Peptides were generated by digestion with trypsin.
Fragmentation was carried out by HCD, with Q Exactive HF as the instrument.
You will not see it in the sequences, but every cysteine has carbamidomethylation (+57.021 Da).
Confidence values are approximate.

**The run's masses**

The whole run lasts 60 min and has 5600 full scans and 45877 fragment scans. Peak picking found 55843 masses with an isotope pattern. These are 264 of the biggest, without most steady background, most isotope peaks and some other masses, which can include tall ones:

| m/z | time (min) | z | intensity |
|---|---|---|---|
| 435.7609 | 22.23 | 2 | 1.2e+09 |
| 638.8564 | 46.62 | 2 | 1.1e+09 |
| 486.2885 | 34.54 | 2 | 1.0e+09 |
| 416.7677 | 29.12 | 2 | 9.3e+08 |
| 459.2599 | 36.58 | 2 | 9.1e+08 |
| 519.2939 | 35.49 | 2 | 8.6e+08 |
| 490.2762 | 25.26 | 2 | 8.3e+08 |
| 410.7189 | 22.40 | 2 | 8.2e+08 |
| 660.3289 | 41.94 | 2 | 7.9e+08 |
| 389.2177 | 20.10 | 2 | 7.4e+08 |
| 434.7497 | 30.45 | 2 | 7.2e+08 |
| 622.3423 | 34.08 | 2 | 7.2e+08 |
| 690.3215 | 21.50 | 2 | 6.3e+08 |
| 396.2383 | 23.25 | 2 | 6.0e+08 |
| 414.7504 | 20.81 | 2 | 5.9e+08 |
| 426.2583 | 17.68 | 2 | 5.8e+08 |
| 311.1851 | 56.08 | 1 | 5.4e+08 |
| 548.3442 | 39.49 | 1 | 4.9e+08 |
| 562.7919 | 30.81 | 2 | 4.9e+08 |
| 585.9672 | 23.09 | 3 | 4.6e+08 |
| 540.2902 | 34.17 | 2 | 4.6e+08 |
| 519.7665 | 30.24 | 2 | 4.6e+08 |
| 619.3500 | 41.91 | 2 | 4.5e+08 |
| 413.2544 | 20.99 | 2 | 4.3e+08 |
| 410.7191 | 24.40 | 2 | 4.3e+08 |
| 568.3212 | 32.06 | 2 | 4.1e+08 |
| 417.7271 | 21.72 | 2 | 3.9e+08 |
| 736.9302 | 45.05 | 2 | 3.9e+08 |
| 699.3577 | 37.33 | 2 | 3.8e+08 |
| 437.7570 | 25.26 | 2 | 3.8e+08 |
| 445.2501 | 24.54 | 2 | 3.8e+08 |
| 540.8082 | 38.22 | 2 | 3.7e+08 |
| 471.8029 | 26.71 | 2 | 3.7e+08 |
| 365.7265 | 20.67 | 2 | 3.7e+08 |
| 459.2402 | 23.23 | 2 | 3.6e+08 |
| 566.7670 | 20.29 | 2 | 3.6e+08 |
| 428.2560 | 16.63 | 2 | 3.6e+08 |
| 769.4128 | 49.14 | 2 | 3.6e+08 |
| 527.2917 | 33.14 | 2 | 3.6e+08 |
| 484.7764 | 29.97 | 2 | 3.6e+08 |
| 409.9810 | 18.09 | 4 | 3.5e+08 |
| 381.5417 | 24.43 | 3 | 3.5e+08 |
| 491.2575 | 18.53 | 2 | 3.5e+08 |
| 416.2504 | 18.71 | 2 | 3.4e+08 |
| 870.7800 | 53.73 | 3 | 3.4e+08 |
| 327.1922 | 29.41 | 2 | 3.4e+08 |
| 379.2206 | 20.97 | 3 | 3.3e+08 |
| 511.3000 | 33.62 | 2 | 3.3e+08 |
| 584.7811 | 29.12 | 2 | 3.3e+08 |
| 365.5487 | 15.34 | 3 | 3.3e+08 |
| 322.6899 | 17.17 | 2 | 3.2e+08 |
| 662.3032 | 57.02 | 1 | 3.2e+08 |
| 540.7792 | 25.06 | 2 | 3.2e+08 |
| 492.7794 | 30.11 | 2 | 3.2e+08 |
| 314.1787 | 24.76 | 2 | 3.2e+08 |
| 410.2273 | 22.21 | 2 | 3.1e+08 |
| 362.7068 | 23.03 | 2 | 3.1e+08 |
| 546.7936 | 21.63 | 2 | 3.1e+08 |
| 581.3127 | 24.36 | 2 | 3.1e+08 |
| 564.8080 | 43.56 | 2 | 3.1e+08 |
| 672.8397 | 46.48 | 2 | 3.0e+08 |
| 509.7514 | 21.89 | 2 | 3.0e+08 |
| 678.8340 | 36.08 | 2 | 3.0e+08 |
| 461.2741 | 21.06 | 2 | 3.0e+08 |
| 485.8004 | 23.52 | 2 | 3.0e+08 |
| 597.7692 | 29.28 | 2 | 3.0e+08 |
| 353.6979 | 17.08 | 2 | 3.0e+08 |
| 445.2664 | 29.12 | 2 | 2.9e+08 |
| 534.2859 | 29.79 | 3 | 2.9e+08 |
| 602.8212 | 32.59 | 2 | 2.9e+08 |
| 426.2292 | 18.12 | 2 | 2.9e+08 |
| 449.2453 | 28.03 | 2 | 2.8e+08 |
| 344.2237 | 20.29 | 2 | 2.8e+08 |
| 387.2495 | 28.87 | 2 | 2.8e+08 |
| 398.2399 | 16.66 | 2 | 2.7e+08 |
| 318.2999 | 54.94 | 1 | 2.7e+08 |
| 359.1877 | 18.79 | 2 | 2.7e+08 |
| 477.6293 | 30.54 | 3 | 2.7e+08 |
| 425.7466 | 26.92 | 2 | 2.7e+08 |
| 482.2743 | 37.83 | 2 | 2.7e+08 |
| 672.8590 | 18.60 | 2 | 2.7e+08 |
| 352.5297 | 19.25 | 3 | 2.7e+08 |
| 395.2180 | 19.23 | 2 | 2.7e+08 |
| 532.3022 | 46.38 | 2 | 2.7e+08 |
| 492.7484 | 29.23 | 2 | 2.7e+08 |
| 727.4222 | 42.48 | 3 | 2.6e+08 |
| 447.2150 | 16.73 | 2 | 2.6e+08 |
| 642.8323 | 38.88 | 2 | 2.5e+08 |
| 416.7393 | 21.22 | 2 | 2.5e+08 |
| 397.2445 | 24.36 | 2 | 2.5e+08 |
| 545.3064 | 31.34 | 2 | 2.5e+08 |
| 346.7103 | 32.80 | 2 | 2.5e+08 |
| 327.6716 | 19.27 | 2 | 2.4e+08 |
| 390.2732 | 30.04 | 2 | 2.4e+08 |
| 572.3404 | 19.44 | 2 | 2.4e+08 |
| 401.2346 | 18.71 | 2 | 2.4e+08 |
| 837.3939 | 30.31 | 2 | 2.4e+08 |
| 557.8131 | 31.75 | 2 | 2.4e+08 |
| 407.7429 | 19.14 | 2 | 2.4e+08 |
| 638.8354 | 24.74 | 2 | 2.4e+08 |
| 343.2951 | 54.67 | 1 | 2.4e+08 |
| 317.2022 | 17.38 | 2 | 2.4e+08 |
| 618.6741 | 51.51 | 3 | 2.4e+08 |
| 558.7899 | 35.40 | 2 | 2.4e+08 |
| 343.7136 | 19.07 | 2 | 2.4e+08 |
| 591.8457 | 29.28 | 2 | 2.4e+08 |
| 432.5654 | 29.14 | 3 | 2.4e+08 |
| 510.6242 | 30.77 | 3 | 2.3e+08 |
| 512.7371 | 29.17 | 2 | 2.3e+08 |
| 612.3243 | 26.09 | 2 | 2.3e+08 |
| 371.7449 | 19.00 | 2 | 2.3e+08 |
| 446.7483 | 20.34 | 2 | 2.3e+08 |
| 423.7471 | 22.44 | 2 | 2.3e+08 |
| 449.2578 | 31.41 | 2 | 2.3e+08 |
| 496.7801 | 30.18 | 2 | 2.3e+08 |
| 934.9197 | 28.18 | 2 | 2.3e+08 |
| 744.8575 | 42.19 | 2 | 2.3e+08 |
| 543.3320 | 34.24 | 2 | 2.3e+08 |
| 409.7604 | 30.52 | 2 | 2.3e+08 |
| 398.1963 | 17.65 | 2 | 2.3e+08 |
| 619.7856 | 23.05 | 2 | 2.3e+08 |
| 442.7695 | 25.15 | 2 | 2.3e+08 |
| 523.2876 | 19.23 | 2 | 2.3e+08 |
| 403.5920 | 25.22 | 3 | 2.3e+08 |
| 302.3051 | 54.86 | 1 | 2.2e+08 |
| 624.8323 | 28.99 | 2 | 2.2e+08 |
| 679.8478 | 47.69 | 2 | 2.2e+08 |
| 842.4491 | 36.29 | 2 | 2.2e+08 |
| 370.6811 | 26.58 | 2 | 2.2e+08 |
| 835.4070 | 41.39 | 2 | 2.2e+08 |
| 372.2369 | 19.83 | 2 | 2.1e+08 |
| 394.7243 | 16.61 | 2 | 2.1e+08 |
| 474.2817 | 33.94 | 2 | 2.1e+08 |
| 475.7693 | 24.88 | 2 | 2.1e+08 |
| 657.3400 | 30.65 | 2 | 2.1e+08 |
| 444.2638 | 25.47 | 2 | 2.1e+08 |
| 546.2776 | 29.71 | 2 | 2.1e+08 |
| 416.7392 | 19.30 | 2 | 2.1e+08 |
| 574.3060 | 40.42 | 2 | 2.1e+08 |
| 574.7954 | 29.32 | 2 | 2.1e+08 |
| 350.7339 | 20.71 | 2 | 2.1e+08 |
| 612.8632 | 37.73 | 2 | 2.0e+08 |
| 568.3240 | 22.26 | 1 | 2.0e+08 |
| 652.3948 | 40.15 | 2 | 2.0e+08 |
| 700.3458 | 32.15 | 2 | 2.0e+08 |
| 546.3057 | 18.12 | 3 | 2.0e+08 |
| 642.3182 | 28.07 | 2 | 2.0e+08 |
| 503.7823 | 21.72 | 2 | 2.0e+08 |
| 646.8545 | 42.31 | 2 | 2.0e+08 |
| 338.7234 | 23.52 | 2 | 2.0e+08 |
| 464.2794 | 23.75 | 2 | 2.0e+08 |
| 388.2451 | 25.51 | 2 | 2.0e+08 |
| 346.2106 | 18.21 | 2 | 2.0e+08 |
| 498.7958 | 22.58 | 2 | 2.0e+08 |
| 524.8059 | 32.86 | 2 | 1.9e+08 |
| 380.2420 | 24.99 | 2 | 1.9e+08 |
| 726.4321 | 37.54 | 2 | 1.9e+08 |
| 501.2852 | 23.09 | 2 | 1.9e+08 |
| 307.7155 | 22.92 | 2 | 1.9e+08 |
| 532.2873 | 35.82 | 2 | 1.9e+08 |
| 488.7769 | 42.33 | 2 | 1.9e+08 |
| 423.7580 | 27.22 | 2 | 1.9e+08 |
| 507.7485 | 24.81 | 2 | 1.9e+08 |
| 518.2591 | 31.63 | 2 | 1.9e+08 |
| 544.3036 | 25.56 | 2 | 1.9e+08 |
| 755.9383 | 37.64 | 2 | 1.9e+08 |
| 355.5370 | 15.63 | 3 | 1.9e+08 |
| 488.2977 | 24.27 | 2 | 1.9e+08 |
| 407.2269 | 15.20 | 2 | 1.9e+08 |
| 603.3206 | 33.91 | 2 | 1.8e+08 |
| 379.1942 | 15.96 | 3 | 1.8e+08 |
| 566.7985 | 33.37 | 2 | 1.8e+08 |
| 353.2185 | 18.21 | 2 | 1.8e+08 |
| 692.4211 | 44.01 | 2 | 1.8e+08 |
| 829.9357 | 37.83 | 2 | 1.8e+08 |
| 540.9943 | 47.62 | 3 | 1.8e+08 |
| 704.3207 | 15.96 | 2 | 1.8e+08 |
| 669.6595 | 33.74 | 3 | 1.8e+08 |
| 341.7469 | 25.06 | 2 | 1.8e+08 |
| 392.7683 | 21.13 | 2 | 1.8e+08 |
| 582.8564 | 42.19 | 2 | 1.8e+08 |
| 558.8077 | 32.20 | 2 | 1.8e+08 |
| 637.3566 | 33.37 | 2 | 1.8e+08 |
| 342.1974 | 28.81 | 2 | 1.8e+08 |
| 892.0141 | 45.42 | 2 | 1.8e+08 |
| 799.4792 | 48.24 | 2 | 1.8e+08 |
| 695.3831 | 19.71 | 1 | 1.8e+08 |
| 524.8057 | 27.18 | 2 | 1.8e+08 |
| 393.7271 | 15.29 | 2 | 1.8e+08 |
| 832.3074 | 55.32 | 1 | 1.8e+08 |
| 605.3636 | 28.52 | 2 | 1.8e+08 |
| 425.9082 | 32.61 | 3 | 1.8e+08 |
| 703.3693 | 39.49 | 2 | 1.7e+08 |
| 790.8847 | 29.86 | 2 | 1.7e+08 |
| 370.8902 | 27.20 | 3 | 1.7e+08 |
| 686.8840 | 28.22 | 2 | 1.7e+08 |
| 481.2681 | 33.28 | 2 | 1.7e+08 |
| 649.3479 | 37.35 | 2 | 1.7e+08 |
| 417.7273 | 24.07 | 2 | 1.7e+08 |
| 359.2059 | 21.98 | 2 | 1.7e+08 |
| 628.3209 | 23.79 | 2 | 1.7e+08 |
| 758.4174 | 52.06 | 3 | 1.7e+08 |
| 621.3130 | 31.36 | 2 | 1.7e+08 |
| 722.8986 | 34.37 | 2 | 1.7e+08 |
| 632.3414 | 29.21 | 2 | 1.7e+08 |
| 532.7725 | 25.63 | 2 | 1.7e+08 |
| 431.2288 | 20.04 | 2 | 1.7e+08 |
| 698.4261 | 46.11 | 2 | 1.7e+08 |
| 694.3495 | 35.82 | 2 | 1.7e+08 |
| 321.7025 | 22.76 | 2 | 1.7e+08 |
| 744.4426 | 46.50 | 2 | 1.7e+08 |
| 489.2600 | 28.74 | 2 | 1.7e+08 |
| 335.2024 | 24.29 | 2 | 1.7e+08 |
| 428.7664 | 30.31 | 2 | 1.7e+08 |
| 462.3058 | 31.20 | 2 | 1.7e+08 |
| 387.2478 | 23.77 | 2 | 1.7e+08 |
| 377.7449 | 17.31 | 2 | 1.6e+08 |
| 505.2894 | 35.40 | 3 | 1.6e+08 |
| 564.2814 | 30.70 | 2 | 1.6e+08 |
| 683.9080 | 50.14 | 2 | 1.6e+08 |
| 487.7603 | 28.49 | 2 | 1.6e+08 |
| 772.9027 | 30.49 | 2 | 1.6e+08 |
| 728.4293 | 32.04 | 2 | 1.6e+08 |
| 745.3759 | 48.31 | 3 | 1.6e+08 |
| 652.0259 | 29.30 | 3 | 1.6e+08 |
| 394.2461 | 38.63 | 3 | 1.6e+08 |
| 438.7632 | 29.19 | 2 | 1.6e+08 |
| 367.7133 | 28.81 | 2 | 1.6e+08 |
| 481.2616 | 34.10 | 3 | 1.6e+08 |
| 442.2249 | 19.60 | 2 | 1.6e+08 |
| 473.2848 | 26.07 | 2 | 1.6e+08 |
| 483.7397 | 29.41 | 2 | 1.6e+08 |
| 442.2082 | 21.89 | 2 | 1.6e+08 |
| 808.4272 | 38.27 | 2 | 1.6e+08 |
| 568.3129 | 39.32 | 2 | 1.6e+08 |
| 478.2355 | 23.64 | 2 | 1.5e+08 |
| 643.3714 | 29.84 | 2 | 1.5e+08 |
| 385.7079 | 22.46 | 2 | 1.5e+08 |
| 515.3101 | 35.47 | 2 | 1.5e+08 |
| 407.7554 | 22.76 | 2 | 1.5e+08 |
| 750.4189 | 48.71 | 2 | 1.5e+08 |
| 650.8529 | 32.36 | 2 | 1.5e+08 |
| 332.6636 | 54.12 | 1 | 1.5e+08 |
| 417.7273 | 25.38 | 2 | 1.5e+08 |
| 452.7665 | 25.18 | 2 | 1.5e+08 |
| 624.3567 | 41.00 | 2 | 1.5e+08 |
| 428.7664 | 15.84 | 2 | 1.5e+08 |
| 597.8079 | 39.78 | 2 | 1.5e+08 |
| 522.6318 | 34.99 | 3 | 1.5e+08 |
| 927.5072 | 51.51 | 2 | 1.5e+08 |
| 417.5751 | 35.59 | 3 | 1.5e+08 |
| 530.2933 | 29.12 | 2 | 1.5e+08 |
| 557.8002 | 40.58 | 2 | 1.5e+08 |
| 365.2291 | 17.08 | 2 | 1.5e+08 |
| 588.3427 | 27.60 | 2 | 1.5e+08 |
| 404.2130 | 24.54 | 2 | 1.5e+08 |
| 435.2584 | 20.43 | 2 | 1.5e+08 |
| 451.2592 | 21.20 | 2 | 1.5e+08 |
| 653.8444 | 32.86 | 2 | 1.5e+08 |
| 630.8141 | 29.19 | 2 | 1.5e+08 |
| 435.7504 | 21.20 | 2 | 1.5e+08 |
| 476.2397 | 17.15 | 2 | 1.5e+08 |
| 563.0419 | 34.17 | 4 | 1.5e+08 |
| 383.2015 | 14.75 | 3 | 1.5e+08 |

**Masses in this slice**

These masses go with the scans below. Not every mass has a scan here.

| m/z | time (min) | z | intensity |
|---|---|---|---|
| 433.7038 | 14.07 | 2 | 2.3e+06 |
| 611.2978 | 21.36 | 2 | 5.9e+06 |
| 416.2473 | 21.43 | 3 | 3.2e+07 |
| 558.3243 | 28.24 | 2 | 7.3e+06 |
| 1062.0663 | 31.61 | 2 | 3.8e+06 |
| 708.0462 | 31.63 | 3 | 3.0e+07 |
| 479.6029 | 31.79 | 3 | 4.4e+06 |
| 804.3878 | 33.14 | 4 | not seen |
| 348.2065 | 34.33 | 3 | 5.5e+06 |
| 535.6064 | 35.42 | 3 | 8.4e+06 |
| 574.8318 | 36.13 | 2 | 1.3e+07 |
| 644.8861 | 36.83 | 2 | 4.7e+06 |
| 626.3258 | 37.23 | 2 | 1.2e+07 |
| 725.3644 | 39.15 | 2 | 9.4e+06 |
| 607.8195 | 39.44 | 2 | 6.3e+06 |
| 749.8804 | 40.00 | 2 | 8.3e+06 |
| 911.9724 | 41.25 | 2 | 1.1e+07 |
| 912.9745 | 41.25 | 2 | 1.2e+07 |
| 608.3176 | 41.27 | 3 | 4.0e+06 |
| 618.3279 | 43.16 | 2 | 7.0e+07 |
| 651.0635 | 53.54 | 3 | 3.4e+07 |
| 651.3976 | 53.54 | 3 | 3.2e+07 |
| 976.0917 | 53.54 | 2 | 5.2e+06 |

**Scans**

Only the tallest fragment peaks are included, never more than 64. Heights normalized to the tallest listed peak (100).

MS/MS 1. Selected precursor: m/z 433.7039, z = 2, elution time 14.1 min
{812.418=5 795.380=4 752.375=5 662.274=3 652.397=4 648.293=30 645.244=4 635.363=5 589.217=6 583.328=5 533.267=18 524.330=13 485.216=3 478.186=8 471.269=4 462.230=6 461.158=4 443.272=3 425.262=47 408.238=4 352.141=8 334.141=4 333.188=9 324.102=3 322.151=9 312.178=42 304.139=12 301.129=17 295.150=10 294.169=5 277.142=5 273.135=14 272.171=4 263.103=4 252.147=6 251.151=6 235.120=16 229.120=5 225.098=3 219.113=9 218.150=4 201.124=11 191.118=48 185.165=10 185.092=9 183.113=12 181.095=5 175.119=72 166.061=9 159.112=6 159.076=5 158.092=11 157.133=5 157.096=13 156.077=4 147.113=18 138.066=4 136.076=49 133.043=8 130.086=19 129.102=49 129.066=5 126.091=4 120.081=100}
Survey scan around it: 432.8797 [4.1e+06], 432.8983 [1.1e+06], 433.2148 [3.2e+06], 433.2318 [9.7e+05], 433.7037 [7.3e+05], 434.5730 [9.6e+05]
Top candidate: AFDAETGR
Est. probability: 95%
Peak assignments:
120.081 → imm(F)
158.092 → y1-NH3
175.119 → y1
191.118 → a2
219.113 → b2
333.188 → y3
334.141 → b3
462.230 → y4
533.267 → y5
648.293 → y6
Likely interfering peptide: SPHYCQVIHR, charge 3, m/z 432.88; its peaks: b2 185.092, y2 312.178, b3 322.151, y3 425.262, b4 485.216, y4 524.330, b5 645.244, y6 812.418

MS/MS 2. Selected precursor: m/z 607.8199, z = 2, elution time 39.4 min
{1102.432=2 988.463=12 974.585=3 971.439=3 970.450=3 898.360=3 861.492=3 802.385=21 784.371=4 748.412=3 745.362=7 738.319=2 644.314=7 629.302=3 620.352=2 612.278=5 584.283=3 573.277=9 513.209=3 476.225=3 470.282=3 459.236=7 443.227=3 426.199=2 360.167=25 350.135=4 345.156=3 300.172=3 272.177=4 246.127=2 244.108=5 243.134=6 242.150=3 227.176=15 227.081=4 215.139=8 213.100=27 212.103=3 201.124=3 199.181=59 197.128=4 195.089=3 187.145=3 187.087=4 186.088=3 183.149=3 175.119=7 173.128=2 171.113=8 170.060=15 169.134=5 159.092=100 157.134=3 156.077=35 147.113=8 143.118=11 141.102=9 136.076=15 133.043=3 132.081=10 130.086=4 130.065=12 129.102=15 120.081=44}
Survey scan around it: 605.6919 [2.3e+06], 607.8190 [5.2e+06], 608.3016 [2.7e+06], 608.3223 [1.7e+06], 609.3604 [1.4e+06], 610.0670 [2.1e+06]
Top candidate: LLWGTANVFGH
Est. probability: 99%
Peak assignments:
120.081 → imm(F)
156.077 → y1
159.092 → imm(W)
186.088 → internal AN
195.089 → y2-H2O
199.181 → a2
213.100 → y2
227.176 → b2
244.108 → internal WG
272.177 → internal LW-CO
300.172 → internal LW
345.156 → internal WGT
360.167 → y3
459.236 → y4
573.277 → y5
644.314 → y6
745.362 → y7
784.371 → y8-H2O
802.385 → y8
970.450 → y9-H2O
971.439 → y9-NH3
988.463 → y9

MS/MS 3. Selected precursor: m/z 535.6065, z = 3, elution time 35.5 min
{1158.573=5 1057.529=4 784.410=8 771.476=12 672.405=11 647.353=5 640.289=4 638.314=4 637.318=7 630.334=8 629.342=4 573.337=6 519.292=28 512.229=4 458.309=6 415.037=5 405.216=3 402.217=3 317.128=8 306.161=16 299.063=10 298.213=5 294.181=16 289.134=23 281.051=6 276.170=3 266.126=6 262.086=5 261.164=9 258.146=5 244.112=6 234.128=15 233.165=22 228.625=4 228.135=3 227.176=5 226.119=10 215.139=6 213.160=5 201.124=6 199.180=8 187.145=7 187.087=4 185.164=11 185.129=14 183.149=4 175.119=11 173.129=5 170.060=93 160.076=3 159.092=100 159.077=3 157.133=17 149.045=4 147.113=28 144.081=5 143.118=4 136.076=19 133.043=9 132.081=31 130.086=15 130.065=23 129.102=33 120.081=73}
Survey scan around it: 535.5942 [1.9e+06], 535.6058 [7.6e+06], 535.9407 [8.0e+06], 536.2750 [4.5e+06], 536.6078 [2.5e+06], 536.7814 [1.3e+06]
Top candidate: WFLTCLHQPQFK
Est. probability: 99%
Peak assignments:
120.081 → imm(F)
129.102 → y1-H2O
130.086 → y1-NH3
133.043 → imm(C(cam))
147.113 → y1
159.092 → imm(W)
276.170 → y2-H2O
294.181 → y2
306.161 → a2
405.216 → y3-NH3
512.229 → internal TCLH
519.292 → y4
647.353 → y5
784.410 → y6
1057.529 → y8
1158.573 → y9

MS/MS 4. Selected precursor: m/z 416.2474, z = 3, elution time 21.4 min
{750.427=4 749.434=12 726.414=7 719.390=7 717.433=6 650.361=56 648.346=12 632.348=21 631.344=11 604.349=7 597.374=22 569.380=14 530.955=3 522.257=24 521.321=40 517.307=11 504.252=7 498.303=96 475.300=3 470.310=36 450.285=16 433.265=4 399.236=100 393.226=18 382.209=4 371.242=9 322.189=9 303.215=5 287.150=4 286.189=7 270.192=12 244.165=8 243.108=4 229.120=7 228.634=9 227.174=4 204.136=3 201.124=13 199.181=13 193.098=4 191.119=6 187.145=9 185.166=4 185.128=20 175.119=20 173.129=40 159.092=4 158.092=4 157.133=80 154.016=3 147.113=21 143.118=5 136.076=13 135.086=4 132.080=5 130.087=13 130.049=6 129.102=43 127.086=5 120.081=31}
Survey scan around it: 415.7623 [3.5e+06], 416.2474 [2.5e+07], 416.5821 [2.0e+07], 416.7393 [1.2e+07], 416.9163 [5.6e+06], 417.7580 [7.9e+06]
Top candidate: RLEVVEAFRK
Est. probability: 99%
Peak assignments:
120.081 → imm(F)
127.086 → b2-NH3²⁺
129.102 → y1-H2O
130.087 → y1-NH3
147.113 → y1
191.119 → b3-H2O²⁺
201.124 → internal EV-CO
229.120 → internal EV
270.192 → b2
286.189 → y2-NH3
303.215 → y2
371.242 → a3
382.209 → b3-NH3
399.236 → b3
450.285 → y3
470.310 → a4
498.303 → b4
521.321 → y4
569.380 → a5
597.374 → b5
632.348 → y5-H2O
650.361 → y5
726.414 → b6
749.434 → y6

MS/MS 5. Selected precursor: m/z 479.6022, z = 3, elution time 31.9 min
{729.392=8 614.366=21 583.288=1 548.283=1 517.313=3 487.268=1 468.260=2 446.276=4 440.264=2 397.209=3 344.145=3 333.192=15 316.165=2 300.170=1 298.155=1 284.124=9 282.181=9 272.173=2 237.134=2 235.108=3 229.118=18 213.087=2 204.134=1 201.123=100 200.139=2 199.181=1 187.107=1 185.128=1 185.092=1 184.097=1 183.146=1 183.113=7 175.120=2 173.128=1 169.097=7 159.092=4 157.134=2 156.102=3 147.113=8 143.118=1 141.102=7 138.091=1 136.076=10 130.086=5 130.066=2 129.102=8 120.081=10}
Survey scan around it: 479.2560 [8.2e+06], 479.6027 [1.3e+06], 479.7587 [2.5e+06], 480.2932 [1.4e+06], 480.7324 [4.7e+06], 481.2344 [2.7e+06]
Top candidate: VHPDVISVQAMLK
Est. probability: 90%
Peak assignments:
129.102 → y1-H2O
130.086 → y1-NH3
147.113 → y1
237.134 → b2
548.283 → b5

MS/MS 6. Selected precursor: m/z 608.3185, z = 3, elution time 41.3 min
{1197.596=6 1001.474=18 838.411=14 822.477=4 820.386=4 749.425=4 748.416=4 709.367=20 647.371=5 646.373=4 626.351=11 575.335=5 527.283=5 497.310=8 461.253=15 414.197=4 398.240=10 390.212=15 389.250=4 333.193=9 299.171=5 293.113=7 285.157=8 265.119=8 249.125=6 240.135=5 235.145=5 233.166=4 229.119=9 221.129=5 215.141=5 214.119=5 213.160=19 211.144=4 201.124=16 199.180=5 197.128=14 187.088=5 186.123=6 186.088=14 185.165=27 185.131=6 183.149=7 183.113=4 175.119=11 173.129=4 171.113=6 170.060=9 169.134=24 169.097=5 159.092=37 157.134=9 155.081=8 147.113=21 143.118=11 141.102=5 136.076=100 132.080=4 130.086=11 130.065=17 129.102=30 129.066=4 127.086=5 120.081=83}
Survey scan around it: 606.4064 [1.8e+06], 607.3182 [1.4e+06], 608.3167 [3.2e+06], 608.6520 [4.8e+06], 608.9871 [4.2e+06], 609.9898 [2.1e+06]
Top candidate: VLANVEPVYETFAGWK
Est. probability: 99%
Peak assignments:
120.081 → imm(F)
129.066 → internal AG
129.102 → y1-H2O
130.086 → y1-NH3
136.076 → imm(Y)
147.113 → y1
157.134 → internal LA-CO
159.092 → imm(W)
169.134 → internal PV-CO
185.131 → internal LA
185.165 → a2
186.088 → internal AN
186.123 → internal NV-CO
197.128 → internal PV
201.124 → internal VE-CO
213.160 → b2
214.119 → internal NV
221.129 → internal TF-CO
229.119 → internal VE
249.125 → internal TF
265.119 → internal YE-CO
285.157 → internal ANV
293.113 → internal YE
299.171 → internal LAN
333.193 → y2
390.212 → y3
398.240 → b4
414.197 → internal ANVE
461.253 → y4
497.310 → b5
626.351 → b6
709.367 → y6
822.477 → b8
838.411 → y7
1001.474 → y8
1197.596 → y10

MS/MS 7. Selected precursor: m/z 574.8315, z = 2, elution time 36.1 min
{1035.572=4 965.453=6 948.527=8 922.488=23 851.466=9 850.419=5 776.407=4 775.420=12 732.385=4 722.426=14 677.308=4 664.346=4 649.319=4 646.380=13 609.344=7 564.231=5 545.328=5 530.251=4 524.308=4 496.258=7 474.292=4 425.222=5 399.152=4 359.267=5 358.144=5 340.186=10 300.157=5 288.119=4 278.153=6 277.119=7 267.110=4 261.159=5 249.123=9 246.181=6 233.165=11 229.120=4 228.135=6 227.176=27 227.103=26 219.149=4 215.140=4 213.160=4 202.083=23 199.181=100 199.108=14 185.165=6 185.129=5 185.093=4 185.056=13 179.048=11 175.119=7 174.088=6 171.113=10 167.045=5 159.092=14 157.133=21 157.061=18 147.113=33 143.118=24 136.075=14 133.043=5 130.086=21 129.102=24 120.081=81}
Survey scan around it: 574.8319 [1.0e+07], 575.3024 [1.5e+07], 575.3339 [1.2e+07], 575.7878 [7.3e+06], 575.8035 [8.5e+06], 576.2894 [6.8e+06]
Top candidate: LLFETADLVK
Est. probability: 99%
Peak assignments:
120.081 → imm(F)
129.102 → y1-H2O
130.086 → y1-NH3
147.113 → y1
185.165 → internal LV-CO
199.181 → a2
213.160 → internal LV
227.176 → b2
229.120 → internal DL
233.165 → internal LF-CO
246.181 → y2
249.123 → internal FE-CO
261.159 → internal LF
277.119 → internal FE
288.119 → internal TAD
300.157 → internal ADL
359.267 → y3
474.292 → y4
545.328 → y5
646.380 → y6
775.420 → y7
922.488 → y8
1035.572 → y9
Likely interfering peptide: SNPEILAFMK, charge 2, m/z 575.30; its peaks: b2 202.083, y2 278.153, y3 425.222, y4 496.258, y5 609.344, y6 722.426, y7 851.466, y8 948.527

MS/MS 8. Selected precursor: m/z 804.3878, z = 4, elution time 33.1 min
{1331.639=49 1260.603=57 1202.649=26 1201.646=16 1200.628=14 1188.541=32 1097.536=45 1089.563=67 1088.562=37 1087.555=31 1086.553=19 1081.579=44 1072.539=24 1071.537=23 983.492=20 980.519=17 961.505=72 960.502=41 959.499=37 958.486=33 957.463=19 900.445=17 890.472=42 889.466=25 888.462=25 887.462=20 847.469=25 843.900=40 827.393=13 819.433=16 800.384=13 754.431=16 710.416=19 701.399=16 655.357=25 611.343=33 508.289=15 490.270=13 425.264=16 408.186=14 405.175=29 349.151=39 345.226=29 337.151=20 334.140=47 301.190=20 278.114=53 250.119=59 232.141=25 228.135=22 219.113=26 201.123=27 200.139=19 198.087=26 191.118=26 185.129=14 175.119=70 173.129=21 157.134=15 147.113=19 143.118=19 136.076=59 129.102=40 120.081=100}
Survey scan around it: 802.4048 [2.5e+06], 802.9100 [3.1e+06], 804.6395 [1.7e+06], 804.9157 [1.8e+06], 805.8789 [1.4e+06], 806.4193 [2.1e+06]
Top candidate: GTGLSN(+0.98)GGLSIDDINLSETQCPHHVWHIR
Est. probability: 90%
Peak assignments:
175.119 → y1
198.087 → b3-H2O
228.135 → internal GGL
425.264 → y3
611.343 → y4
710.416 → y5
800.384 → y12²⁺
827.393 → b10-H2O
843.900 → y13²⁺
847.469 → y6
900.445 → y14²⁺
957.463 → y15²⁺
958.486 → b11
1081.579 → y8
1188.541 → b13

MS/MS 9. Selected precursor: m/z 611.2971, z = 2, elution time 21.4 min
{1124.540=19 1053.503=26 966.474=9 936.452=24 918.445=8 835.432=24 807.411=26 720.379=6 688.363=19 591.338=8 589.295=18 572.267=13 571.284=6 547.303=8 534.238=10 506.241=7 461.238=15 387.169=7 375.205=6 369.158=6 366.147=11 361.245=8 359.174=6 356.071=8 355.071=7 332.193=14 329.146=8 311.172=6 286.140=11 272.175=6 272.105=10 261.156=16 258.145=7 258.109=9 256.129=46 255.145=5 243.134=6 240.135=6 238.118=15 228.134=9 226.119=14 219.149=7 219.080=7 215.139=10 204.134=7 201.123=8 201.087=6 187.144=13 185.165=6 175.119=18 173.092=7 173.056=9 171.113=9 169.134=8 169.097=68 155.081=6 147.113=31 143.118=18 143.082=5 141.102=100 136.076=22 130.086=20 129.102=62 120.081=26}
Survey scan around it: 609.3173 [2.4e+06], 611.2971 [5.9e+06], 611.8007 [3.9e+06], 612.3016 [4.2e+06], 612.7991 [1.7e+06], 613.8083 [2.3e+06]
Top candidate: DGLESETETLK
Est. probability: 99%
Peak assignments:
129.102 → y1-H2O
130.086 → y1-NH3
147.113 → y1
173.056 → b2
258.145 → a3
286.140 → b3
361.245 → y3
591.338 → y5
720.379 → y6
807.411 → y7
918.445 → y8-H2O
936.452 → y8
Likely interfering peptide: PASMFVQEANK, charge 2, m/z 611.30; its peaks: b2 169.097, b3 256.129, y2 261.156, y3 332.193, b4 387.169, y4 461.238, b5 534.238, y5 589.295, y6 688.363, y7 835.432, y8 966.474, y9 1053.503, y10 1124.540

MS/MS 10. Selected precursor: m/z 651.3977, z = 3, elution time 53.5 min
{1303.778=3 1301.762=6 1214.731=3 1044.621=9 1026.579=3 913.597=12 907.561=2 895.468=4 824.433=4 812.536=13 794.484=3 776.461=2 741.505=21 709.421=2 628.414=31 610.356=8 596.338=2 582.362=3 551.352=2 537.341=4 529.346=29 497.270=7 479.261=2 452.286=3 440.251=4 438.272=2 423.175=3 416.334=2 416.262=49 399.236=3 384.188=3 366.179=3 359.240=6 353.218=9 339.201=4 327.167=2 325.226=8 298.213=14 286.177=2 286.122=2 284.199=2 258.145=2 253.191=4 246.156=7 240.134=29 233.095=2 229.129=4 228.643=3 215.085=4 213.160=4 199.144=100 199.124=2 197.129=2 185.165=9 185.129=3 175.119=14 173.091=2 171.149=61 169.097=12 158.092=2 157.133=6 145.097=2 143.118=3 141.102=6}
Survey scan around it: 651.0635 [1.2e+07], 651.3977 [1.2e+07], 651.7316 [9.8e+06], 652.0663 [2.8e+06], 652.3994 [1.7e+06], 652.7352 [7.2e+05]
Top candidate: VVVPAAISGIMTAIVLGLAR via the M+1 peak
Est. probability: 99%
Peak assignments:
141.102 → internal PA-CO
145.097 → internal TA-CO
157.133 → internal AI-CO
158.092 → y1-NH3
169.097 → internal PA
171.149 → a2
173.091 → internal TA
175.119 → y1
185.129 → internal AI
185.165 → internal IV-CO
197.129 → internal VP
199.144 → b2
213.160 → internal IV
215.085 → internal MT-H2O
229.129 → y2-NH3
233.095 → internal MT
240.134 → internal PAA
246.156 → y2
258.145 → internal ISG
284.199 → internal AIV
286.177 → internal TAI
298.213 → b3
339.201 → internal VPAA
353.218 → internal PAAI
359.240 → y3
399.236 → y4-NH3
416.262 → y4
440.251 → internal PAAIS
497.270 → internal PAAISG
529.346 → y5
537.341 → b6
628.414 → y6
741.505 → y7
776.461 → b9-H2O
794.484 → b9
812.536 → y8
907.561 → b10
1044.621 → y10
1214.731 → y12
1301.762 → y13

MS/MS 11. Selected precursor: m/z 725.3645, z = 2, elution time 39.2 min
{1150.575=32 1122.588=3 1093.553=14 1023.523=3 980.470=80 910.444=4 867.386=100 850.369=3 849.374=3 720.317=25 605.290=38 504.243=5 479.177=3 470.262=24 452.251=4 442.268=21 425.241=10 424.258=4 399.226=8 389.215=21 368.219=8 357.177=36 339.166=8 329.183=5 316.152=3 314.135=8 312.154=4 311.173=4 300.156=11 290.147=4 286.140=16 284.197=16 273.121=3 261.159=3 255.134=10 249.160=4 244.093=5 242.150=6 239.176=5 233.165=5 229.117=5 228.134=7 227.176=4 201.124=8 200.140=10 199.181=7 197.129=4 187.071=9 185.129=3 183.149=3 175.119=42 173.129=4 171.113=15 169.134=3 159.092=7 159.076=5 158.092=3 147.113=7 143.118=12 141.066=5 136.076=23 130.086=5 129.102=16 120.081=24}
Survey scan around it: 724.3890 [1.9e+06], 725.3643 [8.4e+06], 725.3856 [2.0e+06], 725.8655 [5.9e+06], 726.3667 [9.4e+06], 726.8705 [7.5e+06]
Top candidate: ADLGLIFDTDVDR
Est. probability: 99%
Peak assignments:
120.081 → imm(F)
143.118 → internal LG-CO
158.092 → y1-NH3
159.076 → a2
171.113 → internal LG
175.119 → y1
187.071 → b2
199.181 → internal LI-CO
201.124 → internal DL-CO
227.176 → internal LI
229.117 → internal DL
233.165 → internal IF-CO
261.159 → internal IF
273.121 → y2-NH3
284.197 → internal LGL
286.140 → internal DLG
290.147 → y2
300.156 → b3
316.152 → internal TDV
329.183 → a4
339.166 → b4-H2O
357.177 → b4
389.215 → y3
399.226 → internal DLGL
442.268 → a5
452.251 → b5-H2O
470.262 → b5
479.177 → internal FDTD
504.243 → y4
605.290 → y5
720.317 → y6
849.374 → y7-H2O
867.386 → y7
980.470 → y8
1093.553 → y9
1150.575 → y10

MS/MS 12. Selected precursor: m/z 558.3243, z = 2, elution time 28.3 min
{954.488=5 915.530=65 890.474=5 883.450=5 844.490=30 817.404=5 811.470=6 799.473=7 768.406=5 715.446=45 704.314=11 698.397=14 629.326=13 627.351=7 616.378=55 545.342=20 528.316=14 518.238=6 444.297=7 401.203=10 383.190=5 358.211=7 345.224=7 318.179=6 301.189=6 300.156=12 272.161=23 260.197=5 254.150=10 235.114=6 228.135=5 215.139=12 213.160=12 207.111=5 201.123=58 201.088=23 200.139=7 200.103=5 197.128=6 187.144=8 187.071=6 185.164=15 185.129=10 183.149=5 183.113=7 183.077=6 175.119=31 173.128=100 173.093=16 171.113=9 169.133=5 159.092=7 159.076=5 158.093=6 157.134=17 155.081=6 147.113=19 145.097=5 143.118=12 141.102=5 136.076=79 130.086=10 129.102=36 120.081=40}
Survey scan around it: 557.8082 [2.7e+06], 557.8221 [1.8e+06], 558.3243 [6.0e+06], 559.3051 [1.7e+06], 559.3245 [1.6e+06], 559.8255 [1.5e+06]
Top candidate: SLAEVATVVAR
Est. probability: 99%
Peak assignments:
143.118 → internal VA-CO
145.097 → internal AT-CO
155.081 → internal AT-H2O
157.134 → internal LA-CO
158.093 → y1-NH3
171.113 → internal VA
173.093 → internal AT
173.128 → a2
175.119 → y1
183.077 → internal AE-H2O
183.113 → b2-H2O
185.129 → internal LA
201.088 → internal AE
201.123 → b2
254.150 → b3-H2O
272.161 → b3
300.156 → internal AEV
345.224 → y3
383.190 → b4-H2O
401.203 → b4
444.297 → y4
528.316 → y5-NH3
545.342 → y5
616.378 → y6
715.446 → y7
844.490 → y8
915.530 → y9

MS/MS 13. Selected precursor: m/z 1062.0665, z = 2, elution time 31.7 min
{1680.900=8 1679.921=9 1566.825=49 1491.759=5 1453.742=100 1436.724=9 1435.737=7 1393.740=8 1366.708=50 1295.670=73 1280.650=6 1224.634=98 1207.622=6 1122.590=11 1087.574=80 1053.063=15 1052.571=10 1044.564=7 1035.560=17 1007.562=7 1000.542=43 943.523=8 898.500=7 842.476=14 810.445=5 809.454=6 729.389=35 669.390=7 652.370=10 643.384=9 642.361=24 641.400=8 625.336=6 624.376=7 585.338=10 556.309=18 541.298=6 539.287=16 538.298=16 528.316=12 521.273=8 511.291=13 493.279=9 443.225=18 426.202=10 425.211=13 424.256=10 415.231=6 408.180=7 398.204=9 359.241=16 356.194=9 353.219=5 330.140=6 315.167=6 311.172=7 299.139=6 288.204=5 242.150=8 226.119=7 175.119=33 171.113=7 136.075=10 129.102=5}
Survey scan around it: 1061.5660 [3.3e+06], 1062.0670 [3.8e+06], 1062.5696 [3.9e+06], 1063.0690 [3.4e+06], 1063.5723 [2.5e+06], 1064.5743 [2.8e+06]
Top candidate: LGANSLLSAAHSGTISGPEALR via the M+1 peak
Est. probability: 50%
Other contenders: LGANSLLSAAHSGTISGPEAIR via the M+1 peak (50%)
The sequence fits with Ile and with Leu.
Peak assignments for the first candidate:
171.113 → b2
175.119 → y1
242.150 → b3
288.204 → y2
315.167 → internal NSL
330.140 → internal GANS
356.194 → b4
359.241 → y3
415.231 → a5
425.211 → b5-H2O
426.202 → b5-NH3
443.225 → b5
528.316 → a6
538.298 → b6-H2O
539.287 → b6-NH3
556.309 → b6
585.338 → y5
625.336 → y6-NH3
641.400 → a7
642.361 → y6
652.370 → b7-NH3
669.390 → b7
729.389 → y7
809.454 → b9-H2O
842.476 → y8
898.500 → b10
943.523 → y9
1000.542 → y10
1007.562 → a11
1035.560 → b11
1052.571 → prec-H2O²⁺
1053.063 → prec-NH3²⁺
1087.574 → y11
1122.590 → b12
1224.634 → y12
1280.650 → b14
1295.670 → y13
1366.708 → y14
1393.740 → b15
1435.737 → y15-H2O
1436.724 → y15-NH3
1453.742 → y15
1566.825 → y16
1679.921 → y17

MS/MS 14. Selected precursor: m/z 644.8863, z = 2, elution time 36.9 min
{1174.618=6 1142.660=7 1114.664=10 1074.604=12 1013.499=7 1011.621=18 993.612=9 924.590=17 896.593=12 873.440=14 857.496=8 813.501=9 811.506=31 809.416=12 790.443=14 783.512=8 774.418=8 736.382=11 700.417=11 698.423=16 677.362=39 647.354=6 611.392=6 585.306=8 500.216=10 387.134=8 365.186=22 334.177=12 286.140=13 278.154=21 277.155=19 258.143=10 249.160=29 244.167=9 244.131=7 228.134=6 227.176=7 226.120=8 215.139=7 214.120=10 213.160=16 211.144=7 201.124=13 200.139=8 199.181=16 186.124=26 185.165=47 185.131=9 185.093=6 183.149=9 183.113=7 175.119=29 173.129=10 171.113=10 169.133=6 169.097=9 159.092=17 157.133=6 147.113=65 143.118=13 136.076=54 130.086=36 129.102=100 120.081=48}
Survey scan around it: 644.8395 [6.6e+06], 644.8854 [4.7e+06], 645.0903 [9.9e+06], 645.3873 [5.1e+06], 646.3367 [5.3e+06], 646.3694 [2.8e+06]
Top candidate: RIVLESLLSMK
Est. probability: 99%
Peak assignments:
129.102 → y1-H2O
130.086 → y1-NH3
147.113 → y1
278.154 → y2
365.186 → y3
611.392 → b5
698.423 → b6
783.512 → a7
811.506 → b7
896.593 → a8
924.590 → b8
993.612 → b9-H2O
1011.621 → b9
1114.664 → y10-H2O
1142.660 → b10

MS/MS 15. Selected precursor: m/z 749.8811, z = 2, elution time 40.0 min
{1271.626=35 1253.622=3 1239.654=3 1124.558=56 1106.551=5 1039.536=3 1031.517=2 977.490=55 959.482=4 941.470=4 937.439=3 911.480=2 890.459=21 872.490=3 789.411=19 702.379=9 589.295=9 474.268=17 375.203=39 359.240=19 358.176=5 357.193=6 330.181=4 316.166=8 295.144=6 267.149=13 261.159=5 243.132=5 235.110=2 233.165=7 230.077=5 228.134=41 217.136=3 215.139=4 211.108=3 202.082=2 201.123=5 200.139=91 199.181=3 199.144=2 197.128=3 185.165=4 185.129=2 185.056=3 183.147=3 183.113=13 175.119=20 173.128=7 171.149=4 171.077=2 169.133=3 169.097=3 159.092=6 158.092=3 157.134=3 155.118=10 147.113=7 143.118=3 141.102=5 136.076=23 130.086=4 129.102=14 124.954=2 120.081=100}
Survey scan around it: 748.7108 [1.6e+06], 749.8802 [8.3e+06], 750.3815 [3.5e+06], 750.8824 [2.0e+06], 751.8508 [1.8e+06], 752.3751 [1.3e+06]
Top candidate: NLFFSTSIDDAIR
Est. probability: 99%
Peak assignments:
120.081 → imm(F)
157.134 → internal AI-CO
158.092 → y1-NH3
173.128 → internal SI-CO
175.119 → y1
183.113 → internal SI-H2O
185.129 → internal AI
200.139 → a2
201.123 → internal SI
211.108 → b2-NH3
228.134 → b2
233.165 → internal LF-CO
235.110 → internal FS
261.159 → internal LF
267.149 → internal FF-CO
295.144 → internal FF
357.193 → b3-H2O
358.176 → b3-NH3
359.240 → y3
375.203 → b3
474.268 → y4
589.295 → y5
702.379 → y6
789.411 → y7
890.459 → y8
959.482 → y9-H2O
977.490 → y9
1106.551 → y10-H2O
1124.558 → y10
1253.622 → y11-H2O
1271.626 → y11

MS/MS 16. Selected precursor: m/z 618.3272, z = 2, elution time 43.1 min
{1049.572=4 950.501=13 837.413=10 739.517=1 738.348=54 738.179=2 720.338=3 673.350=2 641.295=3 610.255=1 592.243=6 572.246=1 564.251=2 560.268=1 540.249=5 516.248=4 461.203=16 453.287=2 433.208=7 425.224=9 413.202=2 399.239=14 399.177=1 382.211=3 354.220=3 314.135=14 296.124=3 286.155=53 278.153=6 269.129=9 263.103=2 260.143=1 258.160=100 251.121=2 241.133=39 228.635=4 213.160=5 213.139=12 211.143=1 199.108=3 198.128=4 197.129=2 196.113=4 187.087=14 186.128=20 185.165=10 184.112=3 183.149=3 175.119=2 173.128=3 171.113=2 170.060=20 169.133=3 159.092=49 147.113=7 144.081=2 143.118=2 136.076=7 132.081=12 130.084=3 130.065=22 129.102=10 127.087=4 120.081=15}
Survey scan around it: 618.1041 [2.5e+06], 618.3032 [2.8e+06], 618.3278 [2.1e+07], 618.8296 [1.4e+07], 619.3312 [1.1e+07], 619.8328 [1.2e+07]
Top candidate: WVLVPTDFMK
Est. probability: 99%
Peak assignments:
120.081 → imm(F)
129.102 → y1-H2O
130.084 → y1-NH3
147.113 → y1
159.092 → imm(W)
169.133 → internal VP-CO
171.113 → internal PT-CO
185.165 → internal VL-CO
197.129 → internal VP
199.108 → internal PT
213.160 → internal VL
258.160 → a2
260.143 → y2-H2O
263.103 → internal DF
278.153 → y2
286.155 → b2
296.124 → internal PTD-H2O
314.135 → internal PTD
399.239 → b3
413.202 → internal VPTD
425.224 → y3
461.203 → internal PTDF
540.249 → y4
592.243 → internal PTDFM
641.295 → y5
720.338 → y6-H2O
738.348 → y6
837.413 → y7
950.501 → y8
1049.572 → y9

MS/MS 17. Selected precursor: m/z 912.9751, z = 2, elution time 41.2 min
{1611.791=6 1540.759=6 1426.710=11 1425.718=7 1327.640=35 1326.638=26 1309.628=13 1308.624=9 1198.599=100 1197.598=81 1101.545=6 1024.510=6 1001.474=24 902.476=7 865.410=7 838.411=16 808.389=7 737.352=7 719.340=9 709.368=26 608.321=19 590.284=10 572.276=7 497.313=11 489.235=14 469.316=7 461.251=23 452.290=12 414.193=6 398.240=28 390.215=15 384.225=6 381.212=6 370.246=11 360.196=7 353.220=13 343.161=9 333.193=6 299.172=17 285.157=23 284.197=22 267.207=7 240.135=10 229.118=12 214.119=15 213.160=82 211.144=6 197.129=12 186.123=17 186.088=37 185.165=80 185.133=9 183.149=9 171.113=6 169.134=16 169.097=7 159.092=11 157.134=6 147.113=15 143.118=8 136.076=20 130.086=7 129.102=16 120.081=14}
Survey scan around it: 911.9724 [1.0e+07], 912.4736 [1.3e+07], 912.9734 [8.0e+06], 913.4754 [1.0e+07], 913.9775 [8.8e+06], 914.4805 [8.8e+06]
Top candidate: VLANVEPVYETFAGWK via the M+2 peak
Est. probability: 99%
Peak assignments:
120.081 → imm(F)
129.102 → y1-H2O
130.086 → y1-NH3
136.076 → imm(Y)
147.113 → y1
159.092 → imm(W)
169.134 → internal PV-CO
185.165 → a2
186.088 → internal AN
186.123 → internal NV-CO
197.129 → internal PV
213.160 → b2
214.119 → internal NV
229.118 → internal VE
284.197 → b3
285.157 → internal ANV
299.172 → internal LAN
333.193 → y2
343.161 → internal NVE
370.246 → a4
381.212 → b4-NH3
390.215 → y3
398.240 → b4
461.251 → y4
469.316 → a5
489.235 → internal EPVY
497.313 → b5
590.284 → internal PVYET
608.321 → y5
709.368 → y6
737.352 → internal PVYETF
838.411 → y7
1001.474 → y8
1197.598 → y10
1198.599 → b11-NH3
1308.624 → y11-H2O
1309.628 → y11-H2O M+1
1326.638 → y11
1327.640 → y11 M+1
1425.718 → y12
1426.710 → y12 M+1

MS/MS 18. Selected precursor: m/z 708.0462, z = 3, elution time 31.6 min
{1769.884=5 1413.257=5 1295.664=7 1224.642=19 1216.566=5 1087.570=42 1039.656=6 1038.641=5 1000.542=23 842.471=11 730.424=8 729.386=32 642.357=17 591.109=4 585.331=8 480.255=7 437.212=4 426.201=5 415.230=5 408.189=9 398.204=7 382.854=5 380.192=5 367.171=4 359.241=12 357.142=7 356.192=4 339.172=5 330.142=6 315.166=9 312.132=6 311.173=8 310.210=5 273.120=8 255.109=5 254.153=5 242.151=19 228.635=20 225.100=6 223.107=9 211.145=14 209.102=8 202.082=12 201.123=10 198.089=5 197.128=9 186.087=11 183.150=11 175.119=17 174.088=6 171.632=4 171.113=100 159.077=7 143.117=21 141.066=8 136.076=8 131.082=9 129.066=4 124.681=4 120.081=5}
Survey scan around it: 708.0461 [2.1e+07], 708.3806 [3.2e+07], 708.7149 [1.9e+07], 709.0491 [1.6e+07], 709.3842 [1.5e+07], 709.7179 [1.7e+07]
Top candidate: LGANSLLSAAHSGTISGPEALR
Est. probability: 50%
Other contenders: LGANSLLSAAHSGTISGPEAIR (50%)
The sequence fits with Ile and with Leu.
Peak assignments for the first candidate:
129.066 → internal GA
131.082 → internal SA-CO
141.066 → internal SA-H2O
143.117 → a2
159.077 → internal SA
171.113 → b2
174.088 → internal NS-CO
175.119 → y1
186.087 → internal AN
201.123 → internal SL
202.082 → internal NS
209.102 → internal AH
225.100 → internal HS
242.151 → b3
255.109 → internal ANS-H2O
273.120 → internal ANS
315.166 → internal NSL
330.142 → internal GANS
339.172 → b4-NH3
356.192 → b4
359.241 → y3
367.171 → internal SAAH
426.201 → b5-NH3
585.331 → y5
642.357 → y6
729.386 → y7
842.471 → y8
1000.542 → y10
1087.570 → y11
1224.642 → y12
1295.664 → y13

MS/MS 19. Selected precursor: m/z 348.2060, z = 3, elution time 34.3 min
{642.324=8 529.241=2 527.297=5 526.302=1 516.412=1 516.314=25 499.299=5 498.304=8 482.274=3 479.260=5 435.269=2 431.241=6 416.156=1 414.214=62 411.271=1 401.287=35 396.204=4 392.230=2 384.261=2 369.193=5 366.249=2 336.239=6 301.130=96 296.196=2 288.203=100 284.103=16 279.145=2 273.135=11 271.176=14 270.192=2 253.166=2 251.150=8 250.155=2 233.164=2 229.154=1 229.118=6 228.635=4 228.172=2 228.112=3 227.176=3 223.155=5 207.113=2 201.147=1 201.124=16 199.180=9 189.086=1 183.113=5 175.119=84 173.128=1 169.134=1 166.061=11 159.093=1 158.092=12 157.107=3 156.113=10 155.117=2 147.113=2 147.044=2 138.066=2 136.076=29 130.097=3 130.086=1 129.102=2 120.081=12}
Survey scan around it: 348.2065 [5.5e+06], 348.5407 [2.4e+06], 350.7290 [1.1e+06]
Top candidate: HYILDLLR
Est. probability: 99%
Peak assignments:
136.076 → imm(Y)
157.107 → y1-H2O
158.092 → y1-NH3
175.119 → y1
199.180 → internal IL-CO
201.124 → internal LD-CO
201.147 → y3²⁺
227.176 → internal IL
229.118 → internal LD
270.192 → y2-H2O
271.176 → y2-NH3
273.135 → a2
288.203 → y2
301.130 → b2
384.261 → y3-NH3
396.204 → b3-H2O
401.287 → y3
414.214 → b3
498.304 → y4-H2O
499.299 → a4
516.314 → y4
527.297 → b4
642.324 → b5

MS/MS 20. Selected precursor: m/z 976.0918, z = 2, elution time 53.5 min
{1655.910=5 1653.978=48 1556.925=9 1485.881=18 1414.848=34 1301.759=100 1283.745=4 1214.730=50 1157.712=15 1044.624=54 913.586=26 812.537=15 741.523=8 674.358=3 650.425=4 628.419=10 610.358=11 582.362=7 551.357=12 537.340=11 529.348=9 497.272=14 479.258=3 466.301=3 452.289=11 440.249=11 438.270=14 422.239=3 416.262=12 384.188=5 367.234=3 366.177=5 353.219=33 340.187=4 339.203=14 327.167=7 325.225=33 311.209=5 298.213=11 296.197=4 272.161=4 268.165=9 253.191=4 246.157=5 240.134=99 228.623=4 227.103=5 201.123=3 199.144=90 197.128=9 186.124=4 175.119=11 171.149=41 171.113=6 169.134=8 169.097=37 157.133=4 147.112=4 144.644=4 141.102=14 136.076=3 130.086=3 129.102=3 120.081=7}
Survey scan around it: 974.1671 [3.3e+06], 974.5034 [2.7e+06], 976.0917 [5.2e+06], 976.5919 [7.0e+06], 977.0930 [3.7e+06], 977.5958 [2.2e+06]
Top candidate: VVVPAAISGIMTAIVLGLAR
Est. probability: 99%
Peak assignments:
141.102 → internal PA-CO
169.097 → internal PA
169.134 → internal VP-CO
171.113 → internal GI
171.149 → a2
175.119 → y1
197.128 → internal VP
199.144 → b2
201.123 → internal IS
240.134 → internal PAA
246.157 → y2
268.165 → internal VPA
272.161 → internal AIS
296.197 → internal VVP
298.213 → b3
339.203 → internal VPAA
353.219 → internal PAAI
367.234 → internal VVPA
416.262 → y4
440.249 → internal PAAIS
466.301 → b5
497.272 → internal PAAISG
529.348 → y5
537.340 → b6
628.419 → y6
650.425 → b7
812.537 → y8
913.586 → y9
1044.624 → y10
1157.712 → y11
1214.730 → y12
1283.745 → y13-H2O
1301.759 → y13
1414.848 → y14
1485.881 → y15
1556.925 → y16
1653.978 → y17

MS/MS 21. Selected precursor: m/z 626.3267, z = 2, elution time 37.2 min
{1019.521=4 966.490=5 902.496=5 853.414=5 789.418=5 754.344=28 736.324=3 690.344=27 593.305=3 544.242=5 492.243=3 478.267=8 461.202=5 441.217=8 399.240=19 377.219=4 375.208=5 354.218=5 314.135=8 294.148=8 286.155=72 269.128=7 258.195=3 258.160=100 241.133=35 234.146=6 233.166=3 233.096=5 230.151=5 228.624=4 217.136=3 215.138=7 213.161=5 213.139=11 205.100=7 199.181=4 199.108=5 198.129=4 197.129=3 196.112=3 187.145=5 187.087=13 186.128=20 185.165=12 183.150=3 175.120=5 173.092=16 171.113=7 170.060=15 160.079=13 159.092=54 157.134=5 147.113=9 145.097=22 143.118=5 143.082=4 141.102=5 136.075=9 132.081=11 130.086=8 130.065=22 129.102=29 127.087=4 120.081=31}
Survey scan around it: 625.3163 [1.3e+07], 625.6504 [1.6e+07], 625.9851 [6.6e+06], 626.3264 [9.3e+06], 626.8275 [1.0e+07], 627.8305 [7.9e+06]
Against scan 16, this peptide measures about 16.00 Da heavier. Shared peaks include that scan's b2, b3 and y1. Moved by the same mass: that scan's y2 to 294.148, y3 to 441.217, y6 to 754.344, y7 to 853.414, y8 to 966.490.
Top candidate: WVLVPTDFM(+15.99)K
Est. probability: 99%
Peak assignments:
120.081 → imm(F)
129.102 → y1-H2O
130.086 → y1-NH3
147.113 → y1
159.092 → imm(W)
171.113 → internal PT-CO
185.165 → internal VL-CO
197.129 → internal VP
199.108 → internal PT
213.161 → internal VL
230.151 → y2-CH4SO
258.160 → a2
286.155 → b2
294.148 → y2
314.135 → internal PTD
377.219 → y3-CH4SO
399.240 → b3
441.217 → y3
461.202 → internal PTDF
492.243 → y4-CH4SO
690.344 → y6-CH4SO
754.344 → y6
789.418 → y7-CH4SO
853.414 → y7
902.496 → y8-CH4SO
966.490 → y8

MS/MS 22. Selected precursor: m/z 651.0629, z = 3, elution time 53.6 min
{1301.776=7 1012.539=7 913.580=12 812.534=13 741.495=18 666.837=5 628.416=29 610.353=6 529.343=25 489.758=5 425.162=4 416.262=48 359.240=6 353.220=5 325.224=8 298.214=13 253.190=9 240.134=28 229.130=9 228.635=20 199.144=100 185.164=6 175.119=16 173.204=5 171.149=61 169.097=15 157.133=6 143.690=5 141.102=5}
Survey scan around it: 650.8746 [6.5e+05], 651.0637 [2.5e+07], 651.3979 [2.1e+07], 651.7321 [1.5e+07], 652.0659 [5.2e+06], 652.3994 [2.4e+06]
Same neutral mass as scan 20, in a different charge state and at about the same time. Recurring here: scan 20's b3, y1, y4, y5, y6, y8, y9 and y13.
Top candidate: VVVPAAISGIMTAIVLGLAR
Est. probability: 99%
Peak assignments:
141.102 → internal PA-CO
169.097 → internal PA
171.149 → a2
175.119 → y1
199.144 → b2
229.130 → y2-NH3
240.134 → internal PAA
298.214 → b3
353.220 → internal PAAI
359.240 → y3
416.262 → y4
529.343 → y5
628.416 → y6
741.495 → y7
812.534 → y8
913.580 → y9
1301.776 → y13

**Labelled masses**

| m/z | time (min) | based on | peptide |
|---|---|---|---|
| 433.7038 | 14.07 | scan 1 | AFDAETGR |
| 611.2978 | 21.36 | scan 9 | DGLESETETLK |
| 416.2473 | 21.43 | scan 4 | RLEVVEAFRK |
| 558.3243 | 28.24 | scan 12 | SLAEVATVVAR |
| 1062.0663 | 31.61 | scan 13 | LGANSLLSAAHSGTISGPEALR via the M+1 peak (I or L uncertain) |
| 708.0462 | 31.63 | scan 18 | LGANSLLSAAHSGTISGPEALR (I or L uncertain) |
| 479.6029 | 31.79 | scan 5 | VHPDVISVQAMLK |
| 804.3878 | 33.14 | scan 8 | GTGLSN(+0.98)GGLSIDDINLSETQCPHHVWHIR |
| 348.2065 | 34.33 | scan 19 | HYILDLLR |
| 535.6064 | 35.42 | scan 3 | WFLTCLHQPQFK |
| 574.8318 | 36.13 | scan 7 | LLFETADLVK |
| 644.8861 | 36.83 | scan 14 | RIVLESLLSMK |
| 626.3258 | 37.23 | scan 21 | WVLVPTDFM(+15.99)K |
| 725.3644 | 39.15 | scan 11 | ADLGLIFDTDVDR |
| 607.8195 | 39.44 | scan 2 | LLWGTANVFGH |
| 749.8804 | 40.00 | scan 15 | NLFFSTSIDDAIR |
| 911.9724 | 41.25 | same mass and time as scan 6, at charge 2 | VLANVEPVYETFAGWK |
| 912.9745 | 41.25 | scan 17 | VLANVEPVYETFAGWK via the M+2 peak |
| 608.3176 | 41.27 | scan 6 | VLANVEPVYETFAGWK |
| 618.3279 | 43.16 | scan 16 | WVLVPTDFMK |
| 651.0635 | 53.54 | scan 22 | VVVPAAISGIMTAIVLGLAR |
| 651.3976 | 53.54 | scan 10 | VVVPAAISGIMTAIVLGLAR via the M+1 peak |
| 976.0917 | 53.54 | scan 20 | VVVPAAISGIMTAIVLGLAR |